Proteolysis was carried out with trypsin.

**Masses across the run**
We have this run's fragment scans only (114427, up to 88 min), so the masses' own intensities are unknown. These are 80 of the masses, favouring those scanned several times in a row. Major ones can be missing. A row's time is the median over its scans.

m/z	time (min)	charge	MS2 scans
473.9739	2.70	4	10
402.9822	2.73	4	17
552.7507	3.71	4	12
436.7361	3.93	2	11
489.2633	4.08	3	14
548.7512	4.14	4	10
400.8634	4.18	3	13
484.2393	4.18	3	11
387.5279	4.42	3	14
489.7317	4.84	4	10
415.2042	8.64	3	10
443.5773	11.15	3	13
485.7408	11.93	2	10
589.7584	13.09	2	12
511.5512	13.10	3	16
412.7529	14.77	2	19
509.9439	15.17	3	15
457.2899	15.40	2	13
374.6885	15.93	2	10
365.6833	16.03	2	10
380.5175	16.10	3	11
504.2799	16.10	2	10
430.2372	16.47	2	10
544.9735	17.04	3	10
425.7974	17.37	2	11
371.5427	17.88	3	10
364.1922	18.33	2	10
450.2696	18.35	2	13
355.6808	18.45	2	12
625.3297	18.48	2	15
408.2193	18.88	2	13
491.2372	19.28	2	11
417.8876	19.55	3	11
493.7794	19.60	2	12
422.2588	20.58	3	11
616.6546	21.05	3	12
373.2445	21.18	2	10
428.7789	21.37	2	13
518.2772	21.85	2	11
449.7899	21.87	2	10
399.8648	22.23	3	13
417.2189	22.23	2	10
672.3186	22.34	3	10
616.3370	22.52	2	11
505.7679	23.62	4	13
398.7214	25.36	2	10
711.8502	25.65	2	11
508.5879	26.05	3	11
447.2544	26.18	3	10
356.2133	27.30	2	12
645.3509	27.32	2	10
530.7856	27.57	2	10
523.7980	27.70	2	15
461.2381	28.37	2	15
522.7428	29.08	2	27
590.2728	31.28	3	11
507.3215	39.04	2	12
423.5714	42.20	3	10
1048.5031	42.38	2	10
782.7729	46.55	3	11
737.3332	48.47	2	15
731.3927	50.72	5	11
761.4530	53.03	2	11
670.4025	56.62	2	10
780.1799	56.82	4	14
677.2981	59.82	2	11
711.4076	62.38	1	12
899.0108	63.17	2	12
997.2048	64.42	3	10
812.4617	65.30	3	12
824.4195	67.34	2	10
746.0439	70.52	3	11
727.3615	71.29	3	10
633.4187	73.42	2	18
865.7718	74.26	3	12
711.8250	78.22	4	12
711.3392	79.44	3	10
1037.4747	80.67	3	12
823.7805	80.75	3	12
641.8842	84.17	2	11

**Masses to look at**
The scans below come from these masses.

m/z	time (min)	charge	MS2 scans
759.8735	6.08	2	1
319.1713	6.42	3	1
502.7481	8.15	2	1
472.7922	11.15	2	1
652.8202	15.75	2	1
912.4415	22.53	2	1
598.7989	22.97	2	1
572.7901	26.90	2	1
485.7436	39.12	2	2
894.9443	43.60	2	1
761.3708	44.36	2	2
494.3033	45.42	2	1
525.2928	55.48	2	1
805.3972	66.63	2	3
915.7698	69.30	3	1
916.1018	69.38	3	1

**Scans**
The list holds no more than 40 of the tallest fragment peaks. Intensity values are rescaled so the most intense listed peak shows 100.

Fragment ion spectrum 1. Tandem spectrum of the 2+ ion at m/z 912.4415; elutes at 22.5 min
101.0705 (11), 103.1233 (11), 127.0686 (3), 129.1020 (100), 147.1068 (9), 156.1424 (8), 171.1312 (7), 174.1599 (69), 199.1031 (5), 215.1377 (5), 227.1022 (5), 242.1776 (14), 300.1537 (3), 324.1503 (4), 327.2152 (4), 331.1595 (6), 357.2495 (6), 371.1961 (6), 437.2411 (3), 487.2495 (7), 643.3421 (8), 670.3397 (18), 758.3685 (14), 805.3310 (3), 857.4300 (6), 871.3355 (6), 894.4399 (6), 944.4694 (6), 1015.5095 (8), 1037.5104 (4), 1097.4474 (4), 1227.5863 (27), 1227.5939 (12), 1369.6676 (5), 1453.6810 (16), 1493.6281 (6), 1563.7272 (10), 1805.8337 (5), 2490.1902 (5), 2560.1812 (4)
Matches: {"LEQPEPDASVN(deam)GNDPLK": "confident, 98%"}
Assigned peaks:
101.0705 11 Imm-Q
103.1233 11 ?
127.0686 3 ?
129.1020 100 y1-H2O
147.1068 9 ?
156.1424 8 ?
171.1312 7 ?
174.1599 69 ?
199.1031 5 ?
215.1377 5 a2
227.1022 5 ?
242.1776 14 ?
300.1537 3 ?
324.1503 4 ?
327.2152 4 ?
331.1595 6 ?
357.2495 6 y3
371.1961 6 b3
437.2411 3 ?
487.2495 7 ?
643.3421 8 y6
670.3397 18 ?
758.3685 14 y7
805.3310 3 ?
857.4300 6 y8
871.3355 6 ?
894.4399 6 ?
944.4694 6 y9
1015.5095 8 y10
1037.5104 4 ?
1097.4474 4 ?
1227.5863 27 y12
1227.5939 12 ?
1369.6676 5 ?
1453.6810 16 y14
1493.6281 6 ?
1563.7272 10 y15-H2O
1805.8337 5 ?
2490.1902 5 ?
2560.1812 4 ?

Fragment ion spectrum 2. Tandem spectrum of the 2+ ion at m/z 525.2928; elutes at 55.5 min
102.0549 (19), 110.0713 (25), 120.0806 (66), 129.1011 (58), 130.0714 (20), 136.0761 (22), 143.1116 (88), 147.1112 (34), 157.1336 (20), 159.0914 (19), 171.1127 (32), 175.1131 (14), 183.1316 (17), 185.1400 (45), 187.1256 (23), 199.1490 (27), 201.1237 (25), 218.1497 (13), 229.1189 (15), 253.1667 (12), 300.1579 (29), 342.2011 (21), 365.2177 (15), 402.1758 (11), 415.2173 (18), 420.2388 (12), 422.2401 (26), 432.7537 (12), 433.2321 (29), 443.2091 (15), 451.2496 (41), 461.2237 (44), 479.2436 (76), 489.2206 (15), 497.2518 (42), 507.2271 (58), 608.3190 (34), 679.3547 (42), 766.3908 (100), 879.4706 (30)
Matches: {"GLLSAWGFAK": "confident, 99%"}
Assigned peaks:
102.0549 19 ?
110.0713 25 ?
120.0806 66 Imm-F
129.1011 58 y1-H2O
130.0714 20 ?
136.0761 22 ?
143.1116 88 ?
147.1112 34 y1
157.1336 20 ?
159.0914 19 Imm-W
171.1127 32 b2
175.1131 14 ?
183.1316 17 ?
185.1400 45 ?
187.1256 23 ?
199.1490 27 ?
201.1237 25 y2-NH3
218.1497 13 y2
229.1189 15 ?
253.1667 12 ?
300.1579 29 ?
342.2011 21 ?
365.2177 15 y3
402.1758 11 int. SAWG
415.2173 18 ?
420.2388 12 ?
422.2401 26 y4
432.7537 12 ?
433.2321 29 ?
443.2091 15 ?
451.2496 41 ?
461.2237 44 ?
479.2436 76 ?
489.2206 15 ?
497.2518 42 ?
507.2271 58 ?
608.3190 34 y5
679.3547 42 y6
766.3908 100 y7
879.4706 30 y8

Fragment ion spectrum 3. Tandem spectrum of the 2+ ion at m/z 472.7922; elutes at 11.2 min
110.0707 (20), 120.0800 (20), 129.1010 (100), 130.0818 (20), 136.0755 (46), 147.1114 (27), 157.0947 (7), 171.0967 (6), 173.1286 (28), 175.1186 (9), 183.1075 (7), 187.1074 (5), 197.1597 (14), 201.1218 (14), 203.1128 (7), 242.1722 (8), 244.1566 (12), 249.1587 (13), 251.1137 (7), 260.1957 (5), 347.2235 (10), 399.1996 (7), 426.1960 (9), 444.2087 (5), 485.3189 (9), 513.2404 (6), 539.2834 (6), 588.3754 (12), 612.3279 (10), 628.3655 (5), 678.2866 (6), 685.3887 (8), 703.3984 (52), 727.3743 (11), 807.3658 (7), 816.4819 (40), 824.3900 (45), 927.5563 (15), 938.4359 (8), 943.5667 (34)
Matches: {"KIDLQSIK": "confident, 99%"}
Assigned peaks:
110.0707 20 ?
120.0800 20 ?
129.1010 100 y1-H2O
130.0818 20 ?
136.0755 46 ?
147.1114 27 y1
157.0947 7 ?
171.0967 6 ?
173.1286 28 ?
175.1186 9 ?
183.1075 7 ?
187.1074 5 ?
197.1597 14 ?
201.1218 14 ?
203.1128 7 ?
242.1722 8 ?
244.1566 12 ?
249.1587 13 ?
251.1137 7 ?
260.1957 5 y2
347.2235 10 y3
399.1996 7 ?
426.1960 9 ?
444.2087 5 int. DLQS
485.3189 9 ?
513.2404 6 ?
539.2834 6 ?
588.3754 12 y5
612.3279 10 ?
628.3655 5 ?
678.2866 6 ?
685.3887 8 b6
703.3984 52 y6
727.3743 11 ?
807.3658 7 ?
816.4819 40 y7
824.3900 45 ?
927.5563 15 ?
938.4359 8 ?
943.5667 34 ?
Apparently also in the isolation window: IYSLNPDVNHDK [z=3] - y3 399.20, y4 513.24, y7 824.39, y8 938.44

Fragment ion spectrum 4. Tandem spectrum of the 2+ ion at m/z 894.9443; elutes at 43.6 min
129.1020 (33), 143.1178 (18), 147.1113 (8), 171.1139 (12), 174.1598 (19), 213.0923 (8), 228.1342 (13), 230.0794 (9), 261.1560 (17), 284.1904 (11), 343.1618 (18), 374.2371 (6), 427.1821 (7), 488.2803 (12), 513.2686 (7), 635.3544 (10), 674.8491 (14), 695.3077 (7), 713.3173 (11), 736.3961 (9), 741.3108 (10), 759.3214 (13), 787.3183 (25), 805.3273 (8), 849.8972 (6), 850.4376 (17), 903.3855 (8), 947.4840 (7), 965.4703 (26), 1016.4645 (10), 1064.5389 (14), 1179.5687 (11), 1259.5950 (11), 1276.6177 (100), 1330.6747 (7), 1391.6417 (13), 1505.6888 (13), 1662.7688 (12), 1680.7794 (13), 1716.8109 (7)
Matches: {"GLINDPDVDNTFNINK": "confident, 99%"}
Assigned peaks:
129.1020 33 y1-H2O
143.1178 18 a2
147.1113 8 y1
171.1139 12 b2
174.1598 19 ?
213.0923 8 ?
228.1342 13 int. IN
230.0794 9 int. ND
261.1560 17 y2
284.1904 11 ?
343.1618 18 int. IND
374.2371 6 y3
427.1821 7 int. DPDV
488.2803 12 y4
513.2686 7 b5
635.3544 10 y5
674.8491 14 ?
695.3077 7 ?
713.3173 11 ?
736.3961 9 y6
741.3108 10 ?
759.3214 13 ?
787.3183 25 ?
805.3273 8 ?
849.8972 6 ?
850.4376 17 y7
903.3855 8 ?
947.4840 7 ?
965.4703 26 y8
1016.4645 10 ?
1064.5389 14 y9
1179.5687 11 y10
1259.5950 11 y11-NH3
1276.6177 100 y11
1330.6747 7 ?
1391.6417 13 y12
1505.6888 13 y13
1662.7688 12 ?
1680.7794 13 ?
1716.8109 7 ?

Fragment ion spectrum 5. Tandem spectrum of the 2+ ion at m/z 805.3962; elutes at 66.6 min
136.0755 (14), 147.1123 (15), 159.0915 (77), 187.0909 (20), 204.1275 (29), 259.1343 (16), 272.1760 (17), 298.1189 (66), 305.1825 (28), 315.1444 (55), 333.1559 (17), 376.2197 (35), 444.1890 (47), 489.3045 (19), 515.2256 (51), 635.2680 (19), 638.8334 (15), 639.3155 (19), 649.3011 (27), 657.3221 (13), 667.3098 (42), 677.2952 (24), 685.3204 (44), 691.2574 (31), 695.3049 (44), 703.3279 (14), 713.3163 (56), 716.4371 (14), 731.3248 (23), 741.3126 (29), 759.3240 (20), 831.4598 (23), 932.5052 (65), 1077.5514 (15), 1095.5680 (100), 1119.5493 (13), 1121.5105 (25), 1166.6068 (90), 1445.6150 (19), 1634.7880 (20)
Matches: {"(ac)-SWQAYTDNLLATGK": "confident, 99%"}
Assigned peaks:
136.0755 14 Imm-Y
147.1123 15 y1
159.0915 77 Imm-W
187.0909 20 ?
204.1275 29 ?
259.1343 16 ?
272.1760 17 ?
298.1189 66 b2-H2O
305.1825 28 y3
315.1444 55 int. WQ
333.1559 17 ?
376.2197 35 y4
444.1890 47 b3
489.3045 19 y5
515.2256 51 b4
635.2680 19 ?
638.8334 15 y12-H2O^2
639.3155 19 ?
649.3011 27 ?
657.3221 13 ?
667.3098 42 ?
677.2952 24 ?
685.3204 44 ?
691.2574 31 ?
695.3049 44 ?
703.3279 14 ?
713.3163 56 ?
716.4371 14 y7
731.3248 23 ?
741.3126 29 ?
759.3240 20 ?
831.4598 23 y8
932.5052 65 y9
1077.5514 15 y10-H2O
1095.5680 100 y10
1119.5493 13 ?
1121.5105 25 ?
1166.6068 90 y11
1445.6150 19 ?
1634.7880 20 ?

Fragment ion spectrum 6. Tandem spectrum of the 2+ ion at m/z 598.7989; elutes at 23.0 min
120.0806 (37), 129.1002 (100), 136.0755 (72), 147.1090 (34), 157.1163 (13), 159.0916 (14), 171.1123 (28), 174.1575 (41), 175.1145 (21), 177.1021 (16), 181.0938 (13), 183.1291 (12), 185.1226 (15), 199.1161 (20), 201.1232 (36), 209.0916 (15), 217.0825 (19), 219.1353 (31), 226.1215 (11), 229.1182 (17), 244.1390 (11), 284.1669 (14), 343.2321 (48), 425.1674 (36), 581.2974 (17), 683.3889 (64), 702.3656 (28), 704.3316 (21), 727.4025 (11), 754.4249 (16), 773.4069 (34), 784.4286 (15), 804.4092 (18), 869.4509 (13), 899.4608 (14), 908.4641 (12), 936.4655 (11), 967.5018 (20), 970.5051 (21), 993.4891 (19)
Matches: {"EPTDAPGWPVK": "confident, 99%"}
Assigned peaks:
120.0806 37 ?
129.1002 100 ?
136.0755 72 ?
147.1090 34 ?
157.1163 13 ?
159.0916 14 Imm-W
171.1123 28 ?
174.1575 41 ?
175.1145 21 ?
177.1021 16 ?
181.0938 13 ?
183.1291 12 ?
185.1226 15 ?
199.1161 20 ?
201.1232 36 ?
209.0916 15 b2-H2O
217.0825 19 ?
219.1353 31 ?
226.1215 11 ?
229.1182 17 ?
244.1390 11 ?
284.1669 14 ?
343.2321 48 y3
425.1674 36 b4-H2O
581.2974 17 ?
683.3889 64 y6
702.3656 28 ?
704.3316 21 ?
727.4025 11 ?
754.4249 16 y7
773.4069 34 ?
784.4286 15 ?
804.4092 18 ?
869.4509 13 y8
899.4608 14 ?
908.4641 12 ?
936.4655 11 ?
967.5018 20 ?
970.5051 21 y9
993.4891 19 ?
Apparently also in the isolation window: GFGYAGSVFHR [z=2] - y6 702.37, y7 773.41, y8 936.47, y9 993.49

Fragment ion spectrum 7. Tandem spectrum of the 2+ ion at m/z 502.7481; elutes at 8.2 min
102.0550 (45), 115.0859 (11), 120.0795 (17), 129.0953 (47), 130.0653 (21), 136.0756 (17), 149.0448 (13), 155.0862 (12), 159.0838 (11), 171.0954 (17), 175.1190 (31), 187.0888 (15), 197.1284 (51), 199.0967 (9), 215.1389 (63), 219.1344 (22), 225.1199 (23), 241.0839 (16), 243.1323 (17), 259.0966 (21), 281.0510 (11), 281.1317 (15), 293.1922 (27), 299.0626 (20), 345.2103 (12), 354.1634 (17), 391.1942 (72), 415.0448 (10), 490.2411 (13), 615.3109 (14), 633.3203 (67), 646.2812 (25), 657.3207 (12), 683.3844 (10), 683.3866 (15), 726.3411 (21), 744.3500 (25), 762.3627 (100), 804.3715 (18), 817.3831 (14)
Matches: {"ELEEISER": "leaning, 65%", "ELEELSER": "doubtful, 5%"}
These differ only by I and L, which have the same mass.
Assigned peaks (top candidate):
102.0550 45 a1
115.0859 11 ?
120.0795 17 ?
129.0953 47 ?
130.0653 21 ?
136.0756 17 ?
149.0448 13 ?
155.0862 12 ?
159.0838 11 ?
171.0954 17 ?
175.1190 31 y1
187.0888 15 ?
197.1284 51 ?
199.0967 9 ?
215.1389 63 a2
219.1344 22 ?
225.1199 23 ?
241.0839 16 ?
243.1323 17 b2
259.0966 21 ?
281.0510 11 ?
281.1317 15 ?
293.1922 27 ?
299.0626 20 ?
345.2103 12 ?
354.1634 17 b3-H2O
391.1942 72 y3
415.0448 10 ?
490.2411 13 ?
615.3109 14 y5-H2O
633.3203 67 y5
646.2812 25 ?
657.3207 12 ?
683.3844 10 ?
683.3866 15 ?
726.3411 21 ?
744.3500 25 y6-H2O
762.3627 100 y6
804.3715 18 ?
817.3831 14 ?

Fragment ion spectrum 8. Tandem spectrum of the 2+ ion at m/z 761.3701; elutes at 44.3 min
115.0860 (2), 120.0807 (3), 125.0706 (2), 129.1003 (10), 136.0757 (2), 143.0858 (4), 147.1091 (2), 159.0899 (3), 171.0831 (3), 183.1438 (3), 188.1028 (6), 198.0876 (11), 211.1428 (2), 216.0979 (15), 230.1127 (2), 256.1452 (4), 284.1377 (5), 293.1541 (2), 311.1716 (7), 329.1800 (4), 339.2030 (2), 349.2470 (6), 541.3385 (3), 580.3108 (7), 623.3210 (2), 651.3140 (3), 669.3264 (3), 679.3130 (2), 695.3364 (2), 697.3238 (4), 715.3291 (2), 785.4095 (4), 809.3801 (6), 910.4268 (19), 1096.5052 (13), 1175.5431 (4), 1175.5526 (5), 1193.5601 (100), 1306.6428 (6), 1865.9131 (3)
Matches: {"NTLPWTNDYLER": "confident, 99%"}
Assigned peaks:
115.0860 2 ?
120.0807 3 ?
125.0706 2 ?
129.1003 10 ?
136.0757 2 Imm-Y
143.0858 4 ?
147.1091 2 ?
159.0899 3 Imm-W
171.0831 3 ?
183.1438 3 ?
188.1028 6 a2
198.0876 11 b2-H2O
211.1428 2 int. LP
216.0979 15 b2
230.1127 2 ?
256.1452 4 int. PW-CO
284.1377 5 int. PW
293.1541 2 ?
311.1716 7 b3-H2O
329.1800 4 b3
339.2030 2 ?
349.2470 6 ?
541.3385 3 ?
580.3108 7 y4
623.3210 2 ?
651.3140 3 ?
669.3264 3 ?
679.3130 2 ?
695.3364 2 y5
697.3238 4 ?
715.3291 2 ?
785.4095 4 ?
809.3801 6 y6
910.4268 19 y7
1096.5052 13 y8
1175.5431 4 ?
1175.5526 5 y9-H2O
1193.5601 100 y9
1306.6428 6 y10
1865.9131 3 ?

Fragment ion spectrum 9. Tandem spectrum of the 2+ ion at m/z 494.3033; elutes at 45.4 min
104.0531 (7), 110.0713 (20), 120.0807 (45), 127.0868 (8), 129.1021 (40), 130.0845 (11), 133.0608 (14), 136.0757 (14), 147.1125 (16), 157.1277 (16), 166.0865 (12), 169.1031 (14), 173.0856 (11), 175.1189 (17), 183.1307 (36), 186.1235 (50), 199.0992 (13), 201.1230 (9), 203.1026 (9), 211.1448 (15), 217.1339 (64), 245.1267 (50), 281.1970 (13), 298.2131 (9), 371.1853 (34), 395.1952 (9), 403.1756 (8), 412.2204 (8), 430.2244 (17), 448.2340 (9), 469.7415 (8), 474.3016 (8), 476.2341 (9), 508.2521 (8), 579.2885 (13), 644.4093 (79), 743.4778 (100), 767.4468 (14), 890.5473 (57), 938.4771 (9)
Matches: {"PFVGLVSIR": "confident, 99%"}
Assigned peaks:
104.0531 7 ?
110.0713 20 ?
120.0807 45 Imm-F
127.0868 8 ?
129.1021 40 ?
130.0845 11 ?
133.0608 14 ?
136.0757 14 ?
147.1125 16 ?
157.1277 16 ?
166.0865 12 ?
169.1031 14 ?
173.0856 11 ?
175.1189 17 y1
183.1307 36 ?
186.1235 50 ?
199.0992 13 ?
201.1230 9 int. SI
203.1026 9 ?
211.1448 15 ?
217.1339 64 a2
245.1267 50 b2
281.1970 13 ?
298.2131 9 ?
371.1853 34 ?
395.1952 9 ?
403.1756 8 ?
412.2204 8 ?
430.2244 17 ?
448.2340 9 ?
469.7415 8 ?
474.3016 8 y4
476.2341 9 ?
508.2521 8 ?
579.2885 13 ?
644.4093 79 y6
743.4778 100 y7
767.4468 14 ?
890.5473 57 y8
938.4771 9 ?

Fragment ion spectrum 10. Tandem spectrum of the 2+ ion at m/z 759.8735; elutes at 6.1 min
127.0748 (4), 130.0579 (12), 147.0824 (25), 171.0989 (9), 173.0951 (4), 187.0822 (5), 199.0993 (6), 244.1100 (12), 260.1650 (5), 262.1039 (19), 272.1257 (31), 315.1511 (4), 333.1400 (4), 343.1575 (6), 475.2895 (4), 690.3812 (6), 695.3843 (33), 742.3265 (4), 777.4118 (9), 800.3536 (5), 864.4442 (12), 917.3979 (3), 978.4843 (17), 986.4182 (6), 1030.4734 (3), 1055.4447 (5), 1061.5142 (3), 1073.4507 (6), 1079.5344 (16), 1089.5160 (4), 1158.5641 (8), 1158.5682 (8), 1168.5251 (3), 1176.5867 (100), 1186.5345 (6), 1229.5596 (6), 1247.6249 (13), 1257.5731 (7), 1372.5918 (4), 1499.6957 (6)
Matches: {"GDVAPTNSSSQSQLK": "confident, 99%"}
Assigned peaks:
127.0748 4 ?
130.0579 12 ?
147.0824 25 ?
171.0989 9 ?
173.0951 4 ?
187.0822 5 ?
199.0993 6 ?
244.1100 12 ?
260.1650 5 ?
262.1039 19 int. SSS
272.1257 31 b3
315.1511 4 ?
333.1400 4 ?
343.1575 6 b4
475.2895 4 y4
690.3812 6 y6
695.3843 33 ?
742.3265 4 b8
777.4118 9 y7
800.3536 5 ?
864.4442 12 y8
917.3979 3 ?
978.4843 17 y9
986.4182 6 ?
1030.4734 3 ?
1055.4447 5 ?
1061.5142 3 y10-H2O
1073.4507 6 ?
1079.5344 16 y10
1089.5160 4 ?
1158.5641 8 ?
1158.5682 8 y11-H2O
1168.5251 3 ?
1176.5867 100 y11
1186.5345 6 ?
1229.5596 6 ?
1247.6249 13 y12
1257.5731 7 ?
1372.5918 4 ?
1499.6957 6 ?

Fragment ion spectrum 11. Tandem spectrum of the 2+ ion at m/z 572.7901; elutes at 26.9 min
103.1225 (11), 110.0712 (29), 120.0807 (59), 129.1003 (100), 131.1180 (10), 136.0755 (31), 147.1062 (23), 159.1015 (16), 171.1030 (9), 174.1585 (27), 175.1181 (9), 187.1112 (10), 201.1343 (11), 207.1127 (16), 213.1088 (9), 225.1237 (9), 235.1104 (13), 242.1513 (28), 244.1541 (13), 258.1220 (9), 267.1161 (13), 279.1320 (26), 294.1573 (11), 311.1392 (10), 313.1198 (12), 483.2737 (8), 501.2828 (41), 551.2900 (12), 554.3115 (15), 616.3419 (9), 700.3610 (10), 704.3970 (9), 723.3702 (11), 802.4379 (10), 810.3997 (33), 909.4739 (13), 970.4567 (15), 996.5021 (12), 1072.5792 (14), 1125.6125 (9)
Matches: {"FSVSGDYQLK at M+1": "fairly confident, 85%"}
Assigned peaks:
103.1225 11 ?
110.0712 29 ?
120.0807 59 Imm-F
129.1003 100 ?
131.1180 10 ?
136.0755 31 Imm-Y
147.1062 23 ?
159.1015 16 ?
171.1030 9 ?
174.1585 27 ?
175.1181 9 ?
187.1112 10 ?
201.1343 11 ?
207.1127 16 a2
213.1088 9 ?
225.1237 9 ?
235.1104 13 b2
242.1513 28 ?
244.1541 13 ?
258.1220 9 ?
267.1161 13 ?
279.1320 26 ?
294.1573 11 ?
311.1392 10 ?
313.1198 12 ?
483.2737 8 ?
501.2828 41 ?
551.2900 12 ?
554.3115 15 ?
616.3419 9 ?
700.3610 10 ?
704.3970 9 ?
723.3702 11 y6
802.4379 10 ?
810.3997 33 y7
909.4739 13 y8
970.4567 15 ?
996.5021 12 y9
1072.5792 14 ?
1125.6125 9 ?

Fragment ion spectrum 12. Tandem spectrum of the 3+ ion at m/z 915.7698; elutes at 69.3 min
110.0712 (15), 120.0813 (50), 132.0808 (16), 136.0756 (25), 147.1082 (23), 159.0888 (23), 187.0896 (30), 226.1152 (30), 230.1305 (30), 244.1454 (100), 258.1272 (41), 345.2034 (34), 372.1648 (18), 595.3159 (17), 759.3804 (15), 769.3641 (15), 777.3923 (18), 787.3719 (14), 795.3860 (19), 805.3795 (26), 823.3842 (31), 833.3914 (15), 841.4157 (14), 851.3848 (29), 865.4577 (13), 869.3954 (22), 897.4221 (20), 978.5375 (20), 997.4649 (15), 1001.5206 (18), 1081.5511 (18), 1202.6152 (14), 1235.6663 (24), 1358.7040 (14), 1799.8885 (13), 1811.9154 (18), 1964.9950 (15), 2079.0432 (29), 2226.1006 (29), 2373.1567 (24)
Matches: {"AWNFM(ox)NFQSETHSAVLMEFITPK at M+1": "leaning, 80%"}
Assigned peaks:
110.0712 15 Imm-H
120.0813 50 Imm-F
132.0808 16 ?
136.0756 25 ?
147.1082 23 ?
159.0888 23 Imm-W
187.0896 30 ?
226.1152 30 ?
230.1305 30 a2
244.1454 100 ?
258.1272 41 b2
345.2034 34 ?
372.1648 18 b3
595.3159 17 ?
759.3804 15 ?
769.3641 15 ?
777.3923 18 ?
787.3719 14 ?
795.3860 19 ?
805.3795 26 ?
823.3842 31 ?
833.3914 15 ?
841.4157 14 ?
851.3848 29 ?
865.4577 13 y7
869.3954 22 ?
897.4221 20 ?
978.5375 20 y8
997.4649 15 ?
1001.5206 18 ?
1081.5511 18 ?
1202.6152 14 ?
1235.6663 24 y11
1358.7040 14 ?
1799.8885 13 y16-H2O
1811.9154 18 ?
1964.9950 15 y17
2079.0432 29 y18
2226.1006 29 y19
2373.1567 24 y20

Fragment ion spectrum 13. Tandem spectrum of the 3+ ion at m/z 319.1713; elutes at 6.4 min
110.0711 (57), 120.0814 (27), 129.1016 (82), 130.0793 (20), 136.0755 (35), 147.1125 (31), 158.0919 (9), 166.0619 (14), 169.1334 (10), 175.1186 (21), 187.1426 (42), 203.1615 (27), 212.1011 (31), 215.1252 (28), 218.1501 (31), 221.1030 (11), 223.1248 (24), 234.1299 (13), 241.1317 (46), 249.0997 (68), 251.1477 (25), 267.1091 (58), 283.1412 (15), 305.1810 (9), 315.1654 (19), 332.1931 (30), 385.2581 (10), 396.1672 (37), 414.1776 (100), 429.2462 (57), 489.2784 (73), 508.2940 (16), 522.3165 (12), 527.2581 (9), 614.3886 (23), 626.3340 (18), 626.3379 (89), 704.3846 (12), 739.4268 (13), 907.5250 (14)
Matches: {"EHFIPNAK": "confident, 99%"}
Assigned peaks:
110.0711 57 Imm-H
120.0814 27 Imm-F
129.1016 82 y1-H2O
130.0793 20 ?
136.0755 35 ?
147.1125 31 y1
158.0919 9 ?
166.0619 14 ?
169.1334 10 ?
175.1186 21 ?
187.1426 42 ?
203.1615 27 ?
212.1011 31 int. PN
215.1252 28 y4^2
218.1501 31 y2
221.1030 11 ?
223.1248 24 ?
234.1299 13 ?
241.1317 46 ?
249.0997 68 b2-H2O
251.1477 25 ?
267.1091 58 b2
283.1412 15 int. PNA
305.1810 9 ?
315.1654 19 y3-NH3
332.1931 30 y3
385.2581 10 ?
396.1672 37 b3-H2O
414.1776 100 b3
429.2462 57 y4
489.2784 73 ?
508.2940 16 ?
522.3165 12 ?
527.2581 9 b4
614.3886 23 ?
626.3340 18 ?
626.3379 89 ?
704.3846 12 ?
739.4268 13 ?
907.5250 14 ?

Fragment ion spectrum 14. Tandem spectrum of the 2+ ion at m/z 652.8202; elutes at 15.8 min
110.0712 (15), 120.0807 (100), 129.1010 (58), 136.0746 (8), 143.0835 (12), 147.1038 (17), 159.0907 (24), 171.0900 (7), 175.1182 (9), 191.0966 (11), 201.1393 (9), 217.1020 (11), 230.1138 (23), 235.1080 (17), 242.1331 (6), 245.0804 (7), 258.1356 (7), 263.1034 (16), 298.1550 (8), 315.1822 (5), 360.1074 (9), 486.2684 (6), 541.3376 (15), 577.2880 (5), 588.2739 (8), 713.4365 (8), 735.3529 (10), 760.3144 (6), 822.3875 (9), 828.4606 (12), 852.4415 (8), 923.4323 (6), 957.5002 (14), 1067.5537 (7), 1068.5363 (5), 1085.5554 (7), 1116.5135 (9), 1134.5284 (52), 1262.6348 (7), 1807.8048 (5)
Matches: {"SMQEDATPVGLR at M+1": "fairly confident, 90%"}
Assigned peaks:
110.0712 15 ?
120.0807 100 ?
129.1010 58 ?
136.0746 8 ?
143.0835 12 ?
147.1038 17 ?
159.0907 24 ?
171.0900 7 ?
175.1182 9 y1
191.0966 11 ?
201.1393 9 ?
217.1020 11 ?
230.1138 23 ?
235.1080 17 ?
242.1331 6 ?
245.0804 7 ?
258.1356 7 ?
263.1034 16 ?
298.1550 8 ?
315.1822 5 ?
360.1074 9 ?
486.2684 6 ?
541.3376 15 y5
577.2880 5 ?
588.2739 8 ?
713.4365 8 y7
735.3529 10 ?
760.3144 6 ?
822.3875 9 ?
828.4606 12 y8
852.4415 8 ?
923.4323 6 ?
957.5002 14 y9
1067.5537 7 y10-H2O
1068.5363 5 y10-NH3
1085.5554 7 y10
1116.5135 9 ?
1134.5284 52 ?
1262.6348 7 ?
1807.8048 5 ?

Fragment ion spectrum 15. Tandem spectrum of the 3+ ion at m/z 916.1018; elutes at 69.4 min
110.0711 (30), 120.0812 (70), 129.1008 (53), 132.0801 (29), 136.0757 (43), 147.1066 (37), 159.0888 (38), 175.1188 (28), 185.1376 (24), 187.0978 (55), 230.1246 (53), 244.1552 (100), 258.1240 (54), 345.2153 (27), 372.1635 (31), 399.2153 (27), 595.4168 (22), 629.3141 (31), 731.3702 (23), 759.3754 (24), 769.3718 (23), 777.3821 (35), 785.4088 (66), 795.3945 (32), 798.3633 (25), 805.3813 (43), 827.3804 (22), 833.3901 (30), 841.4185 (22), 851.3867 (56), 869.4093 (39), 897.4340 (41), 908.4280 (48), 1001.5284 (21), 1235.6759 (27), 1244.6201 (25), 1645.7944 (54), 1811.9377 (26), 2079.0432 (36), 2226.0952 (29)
Matches: {"AWNFM(ox)NFQSETHSAVLMEFITPK at M+2": "tentative, 55%"}
Assigned peaks:
110.0711 30 Imm-H
120.0812 70 Imm-F
129.1008 53 ?
132.0801 29 ?
136.0757 43 ?
147.1066 37 ?
159.0888 38 Imm-W
175.1188 28 ?
185.1376 24 ?
187.0978 55 ?
230.1246 53 a2
244.1552 100 ?
258.1240 54 b2
345.2153 27 y3
372.1635 31 b3
399.2153 27 ?
595.4168 22 ?
629.3141 31 ?
731.3702 23 ?
759.3754 24 ?
769.3718 23 ?
777.3821 35 ?
785.4088 66 ?
795.3945 32 ?
798.3633 25 ?
805.3813 43 ?
827.3804 22 ?
833.3901 30 ?
841.4185 22 ?
851.3867 56 ?
869.4093 39 ?
897.4340 41 ?
908.4280 48 ?
1001.5284 21 ?
1235.6759 27 y11
1244.6201 25 ?
1645.7944 54 ?
1811.9377 26 ?
2079.0432 36 y18
2226.0952 29 y19

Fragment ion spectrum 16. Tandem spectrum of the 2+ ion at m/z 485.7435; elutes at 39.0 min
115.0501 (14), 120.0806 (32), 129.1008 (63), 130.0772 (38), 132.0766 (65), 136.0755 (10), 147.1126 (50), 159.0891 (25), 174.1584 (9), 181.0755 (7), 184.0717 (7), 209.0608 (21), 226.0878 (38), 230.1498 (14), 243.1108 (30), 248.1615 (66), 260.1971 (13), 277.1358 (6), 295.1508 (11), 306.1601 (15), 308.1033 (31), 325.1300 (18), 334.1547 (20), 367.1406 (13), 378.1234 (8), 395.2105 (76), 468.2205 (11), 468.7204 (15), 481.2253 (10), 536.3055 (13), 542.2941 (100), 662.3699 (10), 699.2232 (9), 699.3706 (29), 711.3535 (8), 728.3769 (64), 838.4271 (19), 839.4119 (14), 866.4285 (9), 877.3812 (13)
Matches: {"NQWFFTK": "fairly confident, 95%"}
Assigned peaks:
115.0501 14 ?
120.0806 32 Imm-F
129.1008 63 y1-H2O
130.0772 38 ?
132.0766 65 ?
136.0755 10 ?
147.1126 50 y1
159.0891 25 Imm-W
174.1584 9 ?
181.0755 7 ?
184.0717 7 ?
209.0608 21 ?
226.0878 38 ?
230.1498 14 y2-H2O
243.1108 30 b2
248.1615 66 y2
260.1971 13 ?
277.1358 6 ?
295.1508 11 ?
306.1601 15 int. WF-CO
308.1033 31 ?
325.1300 18 ?
334.1547 20 int. WF
367.1406 13 ?
378.1234 8 ?
395.2105 76 ?
468.2205 11 ?
468.7204 15 ?
481.2253 10 int. WFF
536.3055 13 ?
542.2941 100 y4
662.3699 10 ?
699.2232 9 ?
699.3706 29 ?
711.3535 8 y5-NH3
728.3769 64 y5
838.4271 19 y6-H2O
839.4119 14 y6-NH3
866.4285 9 ?
877.3812 13 ?

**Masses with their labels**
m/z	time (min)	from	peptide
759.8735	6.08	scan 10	GDVAPTNSSSQSQLK
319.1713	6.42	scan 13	EHFIPNAK
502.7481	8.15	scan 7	ELEEISER (uncertain)
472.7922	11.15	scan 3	KIDLQSIK
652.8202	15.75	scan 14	SMQEDATPVGLR at M+1
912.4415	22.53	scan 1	LEQPEPDASVN(deam)GNDPLK
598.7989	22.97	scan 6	EPTDAPGWPVK
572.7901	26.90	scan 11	FSVSGDYQLK at M+1
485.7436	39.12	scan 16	NQWFFTK
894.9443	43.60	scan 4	GLINDPDVDNTFNINK
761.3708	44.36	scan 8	NTLPWTNDYLER
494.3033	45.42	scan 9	PFVGLVSIR
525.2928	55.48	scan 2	GLLSAWGFAK
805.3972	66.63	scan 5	(ac)-SWQAYTDNLLATGK
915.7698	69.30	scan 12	AWNFM(ox)NFQSETHSAVLMEFITPK at M+1 (uncertain)
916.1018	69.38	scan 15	AWNFM(ox)NFQSETHSAVLMEFITPK at M+2 (uncertain)